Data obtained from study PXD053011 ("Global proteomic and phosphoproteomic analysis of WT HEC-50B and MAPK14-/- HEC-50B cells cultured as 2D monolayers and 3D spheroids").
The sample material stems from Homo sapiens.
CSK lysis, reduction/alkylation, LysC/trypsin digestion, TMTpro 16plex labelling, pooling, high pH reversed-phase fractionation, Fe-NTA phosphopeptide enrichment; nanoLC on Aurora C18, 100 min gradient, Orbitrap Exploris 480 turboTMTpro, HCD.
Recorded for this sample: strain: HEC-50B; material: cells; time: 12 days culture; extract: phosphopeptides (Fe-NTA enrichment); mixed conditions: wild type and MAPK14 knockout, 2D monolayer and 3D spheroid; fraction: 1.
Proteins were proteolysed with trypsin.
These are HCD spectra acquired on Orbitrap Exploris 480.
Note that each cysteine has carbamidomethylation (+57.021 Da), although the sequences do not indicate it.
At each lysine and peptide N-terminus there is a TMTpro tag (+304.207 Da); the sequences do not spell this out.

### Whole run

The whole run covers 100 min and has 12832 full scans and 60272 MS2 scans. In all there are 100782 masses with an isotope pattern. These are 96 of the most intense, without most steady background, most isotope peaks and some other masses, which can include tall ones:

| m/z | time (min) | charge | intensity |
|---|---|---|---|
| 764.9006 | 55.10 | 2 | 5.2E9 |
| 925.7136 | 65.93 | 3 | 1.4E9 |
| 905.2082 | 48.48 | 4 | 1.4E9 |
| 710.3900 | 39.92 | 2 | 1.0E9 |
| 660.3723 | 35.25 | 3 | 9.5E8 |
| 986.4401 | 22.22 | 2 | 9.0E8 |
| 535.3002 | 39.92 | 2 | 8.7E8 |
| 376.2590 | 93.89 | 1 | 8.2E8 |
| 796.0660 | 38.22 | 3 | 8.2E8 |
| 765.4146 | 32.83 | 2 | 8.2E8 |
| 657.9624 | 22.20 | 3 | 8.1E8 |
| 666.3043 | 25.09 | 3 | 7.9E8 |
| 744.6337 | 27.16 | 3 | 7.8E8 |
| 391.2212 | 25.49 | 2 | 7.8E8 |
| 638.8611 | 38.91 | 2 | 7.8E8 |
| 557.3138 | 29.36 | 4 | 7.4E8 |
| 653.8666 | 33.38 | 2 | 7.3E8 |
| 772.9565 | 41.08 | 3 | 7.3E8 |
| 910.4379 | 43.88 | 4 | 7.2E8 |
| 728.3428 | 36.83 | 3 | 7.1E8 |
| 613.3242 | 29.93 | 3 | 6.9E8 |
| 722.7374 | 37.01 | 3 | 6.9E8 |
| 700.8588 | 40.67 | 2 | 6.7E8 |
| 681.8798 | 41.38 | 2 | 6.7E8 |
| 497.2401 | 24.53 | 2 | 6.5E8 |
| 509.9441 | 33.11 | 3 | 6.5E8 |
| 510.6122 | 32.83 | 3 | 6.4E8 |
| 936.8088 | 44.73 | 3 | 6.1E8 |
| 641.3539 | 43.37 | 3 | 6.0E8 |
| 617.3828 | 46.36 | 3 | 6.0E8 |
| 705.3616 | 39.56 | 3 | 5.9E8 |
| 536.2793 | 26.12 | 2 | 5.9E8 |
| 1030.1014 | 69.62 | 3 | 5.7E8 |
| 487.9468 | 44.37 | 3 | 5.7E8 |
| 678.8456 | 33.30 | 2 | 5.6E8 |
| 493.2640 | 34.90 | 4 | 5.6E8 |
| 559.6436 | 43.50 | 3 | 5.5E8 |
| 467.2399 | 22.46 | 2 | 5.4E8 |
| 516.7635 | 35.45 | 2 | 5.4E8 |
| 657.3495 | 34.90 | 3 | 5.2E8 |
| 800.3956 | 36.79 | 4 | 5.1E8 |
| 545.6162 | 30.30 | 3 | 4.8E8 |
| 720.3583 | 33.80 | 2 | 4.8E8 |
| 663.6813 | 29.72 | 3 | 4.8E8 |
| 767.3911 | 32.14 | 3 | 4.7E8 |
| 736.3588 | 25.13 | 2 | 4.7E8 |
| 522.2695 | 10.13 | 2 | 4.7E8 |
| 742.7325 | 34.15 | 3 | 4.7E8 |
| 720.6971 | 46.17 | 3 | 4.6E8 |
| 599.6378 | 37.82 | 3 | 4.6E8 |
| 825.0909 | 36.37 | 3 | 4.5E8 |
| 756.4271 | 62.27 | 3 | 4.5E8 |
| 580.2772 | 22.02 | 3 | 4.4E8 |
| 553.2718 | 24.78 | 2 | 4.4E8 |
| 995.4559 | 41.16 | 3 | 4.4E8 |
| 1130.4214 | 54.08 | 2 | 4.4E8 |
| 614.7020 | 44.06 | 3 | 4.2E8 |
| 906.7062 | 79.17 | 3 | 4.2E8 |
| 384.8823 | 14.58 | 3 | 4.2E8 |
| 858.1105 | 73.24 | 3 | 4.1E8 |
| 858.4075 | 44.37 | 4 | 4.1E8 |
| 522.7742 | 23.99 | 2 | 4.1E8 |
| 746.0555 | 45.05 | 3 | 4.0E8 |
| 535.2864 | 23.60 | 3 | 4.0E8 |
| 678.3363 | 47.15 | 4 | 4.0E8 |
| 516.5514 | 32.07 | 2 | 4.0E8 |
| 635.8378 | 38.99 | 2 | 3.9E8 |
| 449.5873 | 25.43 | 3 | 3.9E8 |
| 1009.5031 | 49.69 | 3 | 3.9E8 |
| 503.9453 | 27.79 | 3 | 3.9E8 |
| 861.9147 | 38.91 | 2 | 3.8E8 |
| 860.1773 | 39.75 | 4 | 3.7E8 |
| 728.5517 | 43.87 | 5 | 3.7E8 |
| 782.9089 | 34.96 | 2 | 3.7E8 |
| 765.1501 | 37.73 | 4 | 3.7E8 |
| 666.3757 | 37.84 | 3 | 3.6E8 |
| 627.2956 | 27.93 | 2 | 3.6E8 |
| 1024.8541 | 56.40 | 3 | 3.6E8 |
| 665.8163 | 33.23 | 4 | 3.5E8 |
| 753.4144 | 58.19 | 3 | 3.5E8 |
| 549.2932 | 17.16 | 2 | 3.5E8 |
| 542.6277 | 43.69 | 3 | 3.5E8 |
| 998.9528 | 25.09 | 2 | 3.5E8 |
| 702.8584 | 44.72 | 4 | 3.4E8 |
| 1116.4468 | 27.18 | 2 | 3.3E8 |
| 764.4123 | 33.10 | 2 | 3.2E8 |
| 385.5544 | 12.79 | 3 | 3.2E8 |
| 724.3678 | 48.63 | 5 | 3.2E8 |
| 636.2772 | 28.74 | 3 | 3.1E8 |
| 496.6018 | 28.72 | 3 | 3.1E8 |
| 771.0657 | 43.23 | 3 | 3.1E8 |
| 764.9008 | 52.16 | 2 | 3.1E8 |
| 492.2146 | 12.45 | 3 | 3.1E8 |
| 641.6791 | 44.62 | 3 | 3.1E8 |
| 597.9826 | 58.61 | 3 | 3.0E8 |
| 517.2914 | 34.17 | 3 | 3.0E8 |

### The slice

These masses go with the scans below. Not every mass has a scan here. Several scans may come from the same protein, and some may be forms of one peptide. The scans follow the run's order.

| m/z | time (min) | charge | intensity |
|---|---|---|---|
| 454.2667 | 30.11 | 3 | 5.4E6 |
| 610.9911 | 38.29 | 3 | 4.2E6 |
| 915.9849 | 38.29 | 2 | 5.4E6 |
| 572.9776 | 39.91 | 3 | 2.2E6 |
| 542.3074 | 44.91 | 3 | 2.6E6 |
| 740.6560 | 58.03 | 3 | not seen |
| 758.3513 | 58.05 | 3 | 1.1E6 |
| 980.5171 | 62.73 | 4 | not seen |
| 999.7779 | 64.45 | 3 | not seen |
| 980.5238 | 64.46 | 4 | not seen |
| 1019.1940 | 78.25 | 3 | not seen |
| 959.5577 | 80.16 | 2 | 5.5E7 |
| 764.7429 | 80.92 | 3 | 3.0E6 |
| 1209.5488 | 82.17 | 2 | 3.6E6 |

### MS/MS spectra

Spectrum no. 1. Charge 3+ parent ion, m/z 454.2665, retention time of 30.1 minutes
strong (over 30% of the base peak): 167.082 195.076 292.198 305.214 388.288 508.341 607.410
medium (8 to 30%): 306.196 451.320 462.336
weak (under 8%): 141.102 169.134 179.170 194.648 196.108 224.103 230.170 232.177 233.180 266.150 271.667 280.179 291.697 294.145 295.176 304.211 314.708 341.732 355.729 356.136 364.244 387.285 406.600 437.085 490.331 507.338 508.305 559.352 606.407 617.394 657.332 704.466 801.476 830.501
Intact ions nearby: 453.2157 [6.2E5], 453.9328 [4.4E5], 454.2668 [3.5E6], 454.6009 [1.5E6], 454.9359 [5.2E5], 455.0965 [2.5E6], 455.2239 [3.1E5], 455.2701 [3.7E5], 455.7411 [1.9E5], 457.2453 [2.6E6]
Interpreted peaks: -
Matches: unidentified

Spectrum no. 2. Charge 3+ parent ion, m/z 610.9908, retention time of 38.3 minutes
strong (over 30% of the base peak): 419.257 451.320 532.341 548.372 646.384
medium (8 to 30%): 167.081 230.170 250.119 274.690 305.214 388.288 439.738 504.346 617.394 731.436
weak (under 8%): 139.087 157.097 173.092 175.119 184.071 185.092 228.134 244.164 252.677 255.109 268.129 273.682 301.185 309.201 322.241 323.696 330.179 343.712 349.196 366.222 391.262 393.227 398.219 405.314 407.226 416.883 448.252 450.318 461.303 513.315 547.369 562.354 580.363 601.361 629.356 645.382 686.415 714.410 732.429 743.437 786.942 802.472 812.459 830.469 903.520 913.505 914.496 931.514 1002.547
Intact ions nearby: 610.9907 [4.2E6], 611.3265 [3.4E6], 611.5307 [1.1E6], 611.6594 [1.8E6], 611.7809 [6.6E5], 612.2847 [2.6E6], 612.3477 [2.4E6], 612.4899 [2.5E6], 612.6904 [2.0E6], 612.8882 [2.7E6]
Interpreted peaks:
451.320: y1+ +K
548.372: y2+ +P
274.690: y2++
419.257: b1+ +N
532.341: b2+ +I
646.384: b3+ +N
743.437: b4+ +P
830.469: b5+ +S
931.514: b6+ +T
1002.547: b7+ +A
617.394: y3-H3PO4+
309.201: y3-H3PO4++
731.436: y4-H3PO4+
366.222: y4-H3PO4++
802.472: y5-H3PO4+
903.520: y6-H3PO4+
629.356: b3-NH3+
812.459: b5-H2O+
913.505: b6-H2O+
914.496: b6-NH3+
391.262: a1+
504.346: a2+
157.097: PS-CO internal
167.081: PS-H2O internal
173.092: TA internal
185.092: PS internal
228.134: IN internal
305.214: intact tag
Matches:
1) NINPSTANS[+79.9663]PK, 0.99

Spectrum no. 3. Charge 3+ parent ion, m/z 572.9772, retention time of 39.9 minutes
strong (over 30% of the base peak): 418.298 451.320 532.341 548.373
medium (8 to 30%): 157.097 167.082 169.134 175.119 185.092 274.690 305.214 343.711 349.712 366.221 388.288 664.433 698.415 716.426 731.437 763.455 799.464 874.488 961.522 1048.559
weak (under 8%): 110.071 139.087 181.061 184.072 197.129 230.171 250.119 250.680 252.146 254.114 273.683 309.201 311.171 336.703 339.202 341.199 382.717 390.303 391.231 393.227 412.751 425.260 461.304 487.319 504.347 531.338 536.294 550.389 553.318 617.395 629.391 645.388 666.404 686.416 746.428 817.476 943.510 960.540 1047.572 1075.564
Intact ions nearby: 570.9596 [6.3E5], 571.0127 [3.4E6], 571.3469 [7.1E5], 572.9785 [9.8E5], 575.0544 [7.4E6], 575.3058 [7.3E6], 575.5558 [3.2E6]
Compared with scan 2, the neutral mass is about 114.04 Da lighter. Recurring here: that scan's y1+, y2+ and y2++. Moved by the same mass: that scan's b2+ to 418.298 (b1+ here), b3+ to 532.341 (b2+ here), b4+ to 629.391 (b3+ here), b5+ to 716.426 (b4+ here), b6+ to 817.476 (b5+ here).
Interpreted peaks:
451.320: y1+ +K
548.373: y2+ +P
274.690: y2++
418.298: b1+ +I
532.341: b2+ +N
629.391: b3+ +P
716.426: b4+ +S
817.476: b5+ +T
617.395: y3-H3PO4+
309.201: y3-H3PO4++
731.437: y4-H3PO4+
366.221: y4-H3PO4++
698.415: b4-H2O+
799.464: b5-H2O+
390.303: a1+
504.347: a2+
157.097: PS-CO internal
167.082: PS-H2O internal
185.092: PS internal
305.214: intact tag
Matches:
1) INPSTANS[+79.9663]PK, 0.99

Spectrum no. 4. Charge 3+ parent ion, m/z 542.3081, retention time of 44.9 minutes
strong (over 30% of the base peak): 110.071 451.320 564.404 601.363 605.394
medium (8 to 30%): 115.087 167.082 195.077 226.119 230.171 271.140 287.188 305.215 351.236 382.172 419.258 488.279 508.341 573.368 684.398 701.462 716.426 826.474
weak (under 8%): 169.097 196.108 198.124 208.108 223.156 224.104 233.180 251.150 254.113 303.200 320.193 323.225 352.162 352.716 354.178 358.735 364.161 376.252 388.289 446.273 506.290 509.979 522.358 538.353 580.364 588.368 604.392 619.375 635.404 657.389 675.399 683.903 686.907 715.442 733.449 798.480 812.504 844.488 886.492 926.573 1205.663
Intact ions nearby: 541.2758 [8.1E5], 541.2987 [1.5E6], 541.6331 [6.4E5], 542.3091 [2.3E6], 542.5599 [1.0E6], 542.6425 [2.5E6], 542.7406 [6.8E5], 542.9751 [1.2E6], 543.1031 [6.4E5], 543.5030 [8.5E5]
Interpreted peaks:
451.320: y1+ +K
564.404: y2+ +L
701.462: y3+ +H
351.236: y3++
926.573: y5+ +PQ
419.258: b1+ +N
488.279: b2-H3PO4+
601.363: b3-H3PO4+
826.474: b5-H3PO4+
110.071: imm H
305.215: intact tag
Matches:
1) NS[+79.9663]LPQHLK, 0.99

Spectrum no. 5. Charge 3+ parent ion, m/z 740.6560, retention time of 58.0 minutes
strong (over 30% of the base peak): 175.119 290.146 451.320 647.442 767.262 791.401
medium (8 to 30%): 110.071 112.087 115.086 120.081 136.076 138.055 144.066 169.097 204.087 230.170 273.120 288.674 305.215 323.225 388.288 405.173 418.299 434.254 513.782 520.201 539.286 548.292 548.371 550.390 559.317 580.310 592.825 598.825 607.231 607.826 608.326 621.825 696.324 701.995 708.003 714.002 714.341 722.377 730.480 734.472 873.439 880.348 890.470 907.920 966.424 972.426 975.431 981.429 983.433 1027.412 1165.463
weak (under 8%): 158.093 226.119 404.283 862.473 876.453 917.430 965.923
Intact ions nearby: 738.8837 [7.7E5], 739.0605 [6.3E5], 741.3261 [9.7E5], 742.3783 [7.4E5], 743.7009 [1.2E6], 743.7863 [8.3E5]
Interpreted peaks:
175.119: y1+ +R
290.146: y2+ +D
405.173: y3+ +D
520.201: y4+ +D
607.231: y5+ +S
767.262: y6+ +C
880.348: y7+ +L
1027.412: y8+ +F
288.674: b2++ +RD
513.782: b6++
965.923: b13++
158.093: y1-NH3+
273.120: y2-NH3+
559.317: b2-NH3+
722.377: b3-NH3+
548.292: b7-H3PO4++
621.825: b8-H3PO4++
708.003: precursor-H3PO4+++
112.087: imm R-NH3
120.081: imm F
136.076: imm Y
305.215: intact tag
966.424: b13++ isotope
Matches:
1) RDYLSSS[+79.9663]FLCSDDDR, 0.85
2) RDYLSS[+79.9663]SFLCSDDDR, 0.05
Positional isomers that this scan does not fully resolve.

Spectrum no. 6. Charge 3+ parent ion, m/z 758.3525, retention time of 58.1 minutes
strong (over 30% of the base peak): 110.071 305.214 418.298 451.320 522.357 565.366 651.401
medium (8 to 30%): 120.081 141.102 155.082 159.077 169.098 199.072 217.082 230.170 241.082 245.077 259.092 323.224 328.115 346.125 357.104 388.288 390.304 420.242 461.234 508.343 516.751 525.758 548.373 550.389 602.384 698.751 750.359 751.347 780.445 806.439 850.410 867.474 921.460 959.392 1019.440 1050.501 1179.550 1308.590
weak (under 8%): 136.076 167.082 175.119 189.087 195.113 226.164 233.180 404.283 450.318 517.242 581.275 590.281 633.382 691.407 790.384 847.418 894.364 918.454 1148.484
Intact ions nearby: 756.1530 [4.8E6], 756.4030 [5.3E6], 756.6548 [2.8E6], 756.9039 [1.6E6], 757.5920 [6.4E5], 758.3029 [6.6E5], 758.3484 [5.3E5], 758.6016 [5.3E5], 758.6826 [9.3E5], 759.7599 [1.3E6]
Interpreted peaks:
451.320: y1+ +K
226.164: y1++
522.357: y2+ +A
651.401: y3+ +E
780.445: y4+ +E
867.474: y5+ +S
418.298: b1+ +L
565.366: b2+ +F
1019.440: b6+
1148.484: b7+ +E
691.407: b4-H3PO4+
806.439: b5-H3PO4+
921.460: b6-H3PO4+
1050.501: b7-H3PO4+
1179.550: b8-H3PO4+
1308.590: b9-H3PO4+
390.304: a1+
189.087: ES-CO internal
199.072: ES-H2O internal
217.082: ES internal
241.082: EE-H2O internal
245.077: DE internal
259.092: EE internal
328.115: EES-H2O internal
346.125: EES internal
120.081: imm F
305.214: intact tag
Matches:
1) LFGS[+79.9663]DDEEESEEAK, 0.99

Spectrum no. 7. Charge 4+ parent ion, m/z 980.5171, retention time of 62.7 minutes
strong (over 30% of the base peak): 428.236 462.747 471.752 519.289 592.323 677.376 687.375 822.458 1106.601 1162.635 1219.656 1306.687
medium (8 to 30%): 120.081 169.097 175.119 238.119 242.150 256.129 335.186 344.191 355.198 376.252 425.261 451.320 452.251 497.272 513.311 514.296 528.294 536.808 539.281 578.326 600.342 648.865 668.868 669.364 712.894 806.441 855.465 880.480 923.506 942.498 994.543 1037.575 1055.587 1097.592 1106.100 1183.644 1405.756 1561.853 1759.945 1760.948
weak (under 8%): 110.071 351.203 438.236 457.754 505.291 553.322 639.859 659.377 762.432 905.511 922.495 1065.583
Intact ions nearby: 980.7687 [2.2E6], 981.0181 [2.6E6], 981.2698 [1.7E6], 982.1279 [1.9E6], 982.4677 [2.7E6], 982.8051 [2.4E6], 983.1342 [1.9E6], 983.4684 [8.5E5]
Interpreted peaks:
175.119: y1+ +R
425.261: y3+ +HL
553.322: y4+ +Q
822.458: y7+ +PTA
923.506: y8+ +T
994.543: y9+ +A
1065.583: y10+ +A
1162.635: y11+ +P
1219.656: y12+ +G
1306.687: y13+ +S
1405.756: y14+ +V
1561.853: y16+ +GV
1759.945: y18+ +PT
880.480: y18++
376.252: b1+ +A
513.311: b2+ +H
600.342: b3+ +S
687.375: b4+ +S
344.191: b4++
855.465: b6+ +PA
428.236: b6++
942.498: b7+ +S
471.752: b7++
1055.587: b8+ +L
528.294: b8++
1183.644: b9+ +Q
592.323: b9++
648.865: b10++ +L
677.376: b11++ +G
712.894: b12++ +A
762.432: b13++ +V
1106.100: y23-H3PO4++
669.364: b4-H2O+
335.186: b4-H2O++
462.747: b7-H2O++
1037.575: b8-H2O+
519.289: b8-H2O++
639.859: b10-H2O++
668.868: b11-NH3++
659.377: a4+
169.097: PA internal
238.119: SPA-H2O internal
242.150: LQ internal
256.129: SPA internal
355.198: AVSP internal
438.236: PAATP internal
497.272: PASLQ internal
539.281: PAATPT internal
110.071: imm H
1106.601: y23-H3PO4++ isotope
1760.948: y18+ isotope
Matches:
1) AHSSPASLQLGAVSPGTLT[+79.9663]PTGVVSGPAATPTAQHLR, 0.65
2) AHSSPASLQLGAVS[+79.9663]PGTLTPTGVVSGPAATPTAQHLR, 0.15
3) AHSSPASLQLGAVSPGT[+79.9663]LTPTGVVSGPAATPTAQHLR, 0.15
Positional isomers that this scan does not fully resolve.

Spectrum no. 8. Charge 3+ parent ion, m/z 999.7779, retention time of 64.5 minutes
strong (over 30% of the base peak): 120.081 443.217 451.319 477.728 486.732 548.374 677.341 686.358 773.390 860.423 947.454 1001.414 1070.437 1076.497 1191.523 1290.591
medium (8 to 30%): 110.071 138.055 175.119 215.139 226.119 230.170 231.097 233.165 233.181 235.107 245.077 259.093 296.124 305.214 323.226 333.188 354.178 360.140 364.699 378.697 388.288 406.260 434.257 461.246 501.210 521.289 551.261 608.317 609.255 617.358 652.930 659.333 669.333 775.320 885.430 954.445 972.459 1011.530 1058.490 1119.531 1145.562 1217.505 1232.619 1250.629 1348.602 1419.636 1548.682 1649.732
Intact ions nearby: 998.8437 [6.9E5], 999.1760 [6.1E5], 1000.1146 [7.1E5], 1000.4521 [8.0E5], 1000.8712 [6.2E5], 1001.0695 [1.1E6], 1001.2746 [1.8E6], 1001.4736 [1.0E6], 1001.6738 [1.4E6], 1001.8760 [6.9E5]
Interpreted peaks:
175.119: y1+ +R
333.188: y3+ +GT
461.246: y4+ +Q
686.358: y6+ +PQ
773.390: y7+ +S
860.423: y8+ +S
947.454: y9+ +S
1076.497: y10+ +E
1191.523: y11+ +D
1290.591: y12+ +V
1419.636: y13+ +E
1548.682: y14+ +E
1649.732: y15+ +T
434.257: b1+ +E
521.289: b2+ +S
608.317: b3+ +S
775.320: b4+ +S[+79.9663]
1001.414: b6+ +PE
1348.602: b9+ +SFI
669.333: y6-NH3+
1058.490: y10-H2O+
677.341: b4-H3PO4+
1070.437: b7-H2O+
1217.505: b8-H2O+
1250.629: b9-H3PO4+
406.260: a1+
215.139: IT internal
226.119: PQ internal
231.097: TE internal
235.107: SF internal
245.077: DE internal
259.093: EE internal
354.178: PQQ internal
360.140: TEE internal
120.081: imm F
305.214: intact tag
Matches:
1) ESSS[+79.9663]PESFITEEVDESSSPQQGTR, 0.90
2) ESS[+79.9663]SPESFITEEVDESSSPQQGTR, 0.05
Positional isomers that this scan does not fully resolve.

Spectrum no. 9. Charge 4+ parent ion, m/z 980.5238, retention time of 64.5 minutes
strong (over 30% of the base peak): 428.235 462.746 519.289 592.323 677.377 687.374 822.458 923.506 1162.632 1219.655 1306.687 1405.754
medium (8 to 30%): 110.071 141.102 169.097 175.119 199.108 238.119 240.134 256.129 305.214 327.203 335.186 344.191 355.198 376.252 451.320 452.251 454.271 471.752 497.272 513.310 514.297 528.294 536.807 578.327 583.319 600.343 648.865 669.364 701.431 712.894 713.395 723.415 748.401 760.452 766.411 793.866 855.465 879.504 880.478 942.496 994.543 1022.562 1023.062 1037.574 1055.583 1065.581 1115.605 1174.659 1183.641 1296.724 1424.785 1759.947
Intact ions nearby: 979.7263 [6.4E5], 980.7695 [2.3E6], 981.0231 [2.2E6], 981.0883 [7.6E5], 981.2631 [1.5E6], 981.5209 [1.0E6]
Interpreted peaks:
175.119: y1+ +R
822.458: y7+
923.506: y8+ +T
994.543: y9+ +A
1065.581: y10+ +A
1162.632: y11+ +P
1219.655: y12+ +G
1306.687: y13+ +S
1405.754: y14+ +V
1759.947: y18+
880.478: y18++
376.252: b1+ +A
513.310: b2+ +H
600.343: b3+ +S
687.374: b4+ +S
344.191: b4++
855.465: b6+ +PA
428.235: b6++
942.496: b7+ +S
471.752: b7++
1055.583: b8+ +L
528.294: b8++
1183.641: b9+ +Q
592.323: b9++
1296.724: b10+ +L
648.865: b10++
677.377: b11++ +G
1424.785: b12+ +A
712.894: b12++
669.364: b4-H2O+
335.186: b4-H2O++
766.411: b5-H2O+
462.746: b7-H2O++
1037.574: b8-H2O+
519.289: b8-H2O++
583.319: b9-H2O++
141.102: PA-CO internal
169.097: PA internal
199.108: TP internal
238.119: SPA-H2O internal
240.134: PAA internal
256.129: SPA internal
355.198: PTGV internal
497.272: PASLQ internal
110.071: imm H
305.214: intact tag
713.395: b12++ isotope
Matches:
1) AHSSPASLQLGAVS[+79.9663]PGTLTPTGVVSGPAATPTAQHLR, 0.55
2) AHSSPASLQLGAVSPGTLT[+79.9663]PTGVVSGPAATPTAQHLR, 0.25
3) AHSSPASLQLGAVSPGT[+79.9663]LTPTGVVSGPAATPTAQHLR, 0.05
Positional isomers that this scan does not fully resolve.

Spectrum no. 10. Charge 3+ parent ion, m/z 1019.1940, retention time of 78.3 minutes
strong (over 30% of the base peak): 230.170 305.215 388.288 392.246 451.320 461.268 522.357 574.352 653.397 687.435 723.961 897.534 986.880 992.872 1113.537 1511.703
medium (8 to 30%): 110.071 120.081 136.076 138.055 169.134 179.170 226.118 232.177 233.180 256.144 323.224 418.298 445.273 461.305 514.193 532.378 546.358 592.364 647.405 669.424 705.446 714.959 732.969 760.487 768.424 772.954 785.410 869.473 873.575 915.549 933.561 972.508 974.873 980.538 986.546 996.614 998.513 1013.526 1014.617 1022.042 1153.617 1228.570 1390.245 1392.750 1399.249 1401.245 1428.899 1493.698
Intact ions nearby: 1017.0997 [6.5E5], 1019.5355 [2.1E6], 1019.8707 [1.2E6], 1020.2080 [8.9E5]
Interpreted peaks:
451.320: y1+ +K
522.357: y2+ +A
653.397: y3+ +M
768.424: y4+ +D
869.473: y5+ +T
998.513: y6+ +E
1113.537: y7+ +D
1228.570: y8+ +D
1511.703: y10+ +PW
972.508: y11++ +K
1022.042: y12++ +V
392.246: b1+ +S
785.410: b4+ +S[+79.9663]IL
1013.526: b6+ +LD
772.954: b8++ +VK
1493.698: y10-H2O+
461.268: b2-H3PO4+
574.352: b3-H3PO4+
687.435: b4-H3PO4+
915.549: b6-H3PO4+
1014.617: b7-H3PO4+
723.961: b8-H3PO4++
986.546: precursor-H3PO4+++
514.193: PWDD internal
532.378: VK internal
647.405: DVK internal
760.487: LDVK internal
305.215: intact tag
986.880: precursor-H3PO4+++ isotope
Matches:
1) SS[+79.9663]ILLDVKPWDDETDMAK, 0.85
2) anything else, 0.15

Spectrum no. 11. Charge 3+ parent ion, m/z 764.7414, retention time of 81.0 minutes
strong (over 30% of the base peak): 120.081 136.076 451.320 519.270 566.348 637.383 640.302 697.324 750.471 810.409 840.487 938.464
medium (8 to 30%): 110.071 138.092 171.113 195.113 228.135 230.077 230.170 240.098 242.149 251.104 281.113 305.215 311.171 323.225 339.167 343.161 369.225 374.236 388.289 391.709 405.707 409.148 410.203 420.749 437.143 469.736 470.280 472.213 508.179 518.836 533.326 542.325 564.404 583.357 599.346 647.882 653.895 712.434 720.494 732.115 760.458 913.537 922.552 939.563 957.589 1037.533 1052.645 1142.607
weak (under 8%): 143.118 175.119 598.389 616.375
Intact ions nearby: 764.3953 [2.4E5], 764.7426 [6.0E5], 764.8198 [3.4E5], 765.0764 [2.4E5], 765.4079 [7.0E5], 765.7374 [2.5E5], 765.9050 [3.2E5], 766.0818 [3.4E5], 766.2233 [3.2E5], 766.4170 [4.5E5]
Interpreted peaks:
451.320: y1+ +K
566.348: y2+ +D
637.383: y3+ +A
750.471: y4+ +L
913.537: y5+ +Y
1142.607: y7+ +ND
472.213: b1+ +S[+79.9663]
640.302: b3+ +PA
697.324: b4+ +G
810.409: b5+ +L
938.464: b6+ +Q
1037.533: b7+ +V
542.325: b3-H3PO4+
599.346: b4-H3PO4+
712.434: b5-H3PO4+
840.487: b6-H3PO4+
939.563: b7-H3PO4+
1052.645: b8-H3PO4+
143.118: GL-CO internal
171.113: GL internal
228.135: QV internal
230.077: ND internal
242.149: LQ internal
343.161: LND internal
136.076: imm Y
305.215: intact tag
Matches:
1) S[+79.9663]PAGLQVLNDYLADK, 0.99

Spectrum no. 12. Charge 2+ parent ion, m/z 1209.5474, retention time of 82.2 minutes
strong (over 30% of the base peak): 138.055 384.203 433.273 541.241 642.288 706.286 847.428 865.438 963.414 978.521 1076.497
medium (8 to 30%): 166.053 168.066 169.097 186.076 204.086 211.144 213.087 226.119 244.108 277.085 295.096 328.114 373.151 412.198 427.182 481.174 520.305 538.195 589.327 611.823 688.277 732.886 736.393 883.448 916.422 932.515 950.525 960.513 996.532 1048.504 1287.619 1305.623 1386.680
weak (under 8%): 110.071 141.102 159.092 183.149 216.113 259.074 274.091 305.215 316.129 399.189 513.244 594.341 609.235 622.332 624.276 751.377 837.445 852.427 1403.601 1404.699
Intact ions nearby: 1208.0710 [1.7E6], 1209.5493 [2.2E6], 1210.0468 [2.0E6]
Interpreted peaks:
166.053: y1+ +M[+15.9949]
295.096: y2+ +E
481.174: y3+ +W
538.195: y4+ +G
609.235: y5+ +A
706.286: y6+ +P
916.422: y8+ +PL
433.273: b1+ +Q
520.305: b2+ +S
963.414: b5+ +S[+79.9663]FE
1076.497: b6+ +I
1403.601: b9+ +PDD
277.085: y2-H2O+
642.288: y6-CH4SO+
688.277: y6-H2O+
852.427: y8-CH4SO+
589.327: b3-H3PO4+
736.393: b4-H3PO4+
865.438: b5-H3PO4+
978.521: b6-H3PO4+
1305.623: b9-H3PO4+
1404.699: b10-H3PO4+
1048.504: a6+
141.102: PA-CO internal
169.097: PA internal
183.149: IP-CO internal
211.144: IP internal
213.087: PD internal
216.113: GW-CO internal
226.119: PAG internal
244.108: GW internal
316.129: WE internal
328.114: PDD internal
373.151: GWE internal
412.198: PAGW internal
427.182: PDDV internal
541.241: PAGWE internal
622.332: PLPAGW internal
159.092: imm W
305.215: intact tag
Matches:
1) QSS[+79.9663]FEIPDDVPLPAGWEM[+15.9949], 0.98

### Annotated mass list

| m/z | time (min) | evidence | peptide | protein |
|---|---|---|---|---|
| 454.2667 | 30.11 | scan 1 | unassigned | - |
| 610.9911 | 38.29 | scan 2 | NINPSTANS[+79.9663]PK | YAP1 |
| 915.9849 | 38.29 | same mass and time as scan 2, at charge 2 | NINPSTANS[+79.9663]PK | YAP1 |
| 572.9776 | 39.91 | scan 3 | INPSTANS[+79.9663]PK | YAP1 |
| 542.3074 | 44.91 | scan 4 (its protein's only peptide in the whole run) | NS[+79.9663]LPQHLK | IL10RB (rests on one peptide) |
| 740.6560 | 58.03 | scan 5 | RDYLSSS[+79.9663]FLCSDDDR (site uncertain) | MASTL |
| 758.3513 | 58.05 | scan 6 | LFGS[+79.9663]DDEEESEEAK | EEF1B2 |
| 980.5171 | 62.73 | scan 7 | AHSSPASLQLGAVSPGTLT[+79.9663]PTGVVSGPAATPTAQHLR (site uncertain) | YAP1 |
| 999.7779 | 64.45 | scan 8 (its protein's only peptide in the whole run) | ESSS[+79.9663]PESFITEEVDESSSPQQGTR (site uncertain) | MGRN1 (rests on one peptide) |
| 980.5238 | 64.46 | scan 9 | AHSSPASLQLGAVS[+79.9663]PGTLTPTGVVSGPAATPTAQHLR (site uncertain) | YAP1 |
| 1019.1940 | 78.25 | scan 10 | SS[+79.9663]ILLDVKPWDDETDMAK | EEF1B2 |
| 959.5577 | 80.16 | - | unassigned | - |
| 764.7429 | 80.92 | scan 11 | S[+79.9663]PAGLQVLNDYLADK | EEF1B2 |
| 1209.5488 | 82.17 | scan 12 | QSS[+79.9663]FEIPDDVPLPAGWEM[+15.9949] | YAP1 |

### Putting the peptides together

- Scans 2, 3, 7, 9 and 12: 4 peptides of Transcriptional coactivator YAP1 (YAP1, P46937). These scans cover residues 125-179 and 332-342 of its 504 residues.
- Scans 6, 10 and 11: 3 peptides of Elongation factor 1-beta (EEF1B2, P24534). These scans cover residues 8-22, 103-116 and 140-157 of its 225 residues.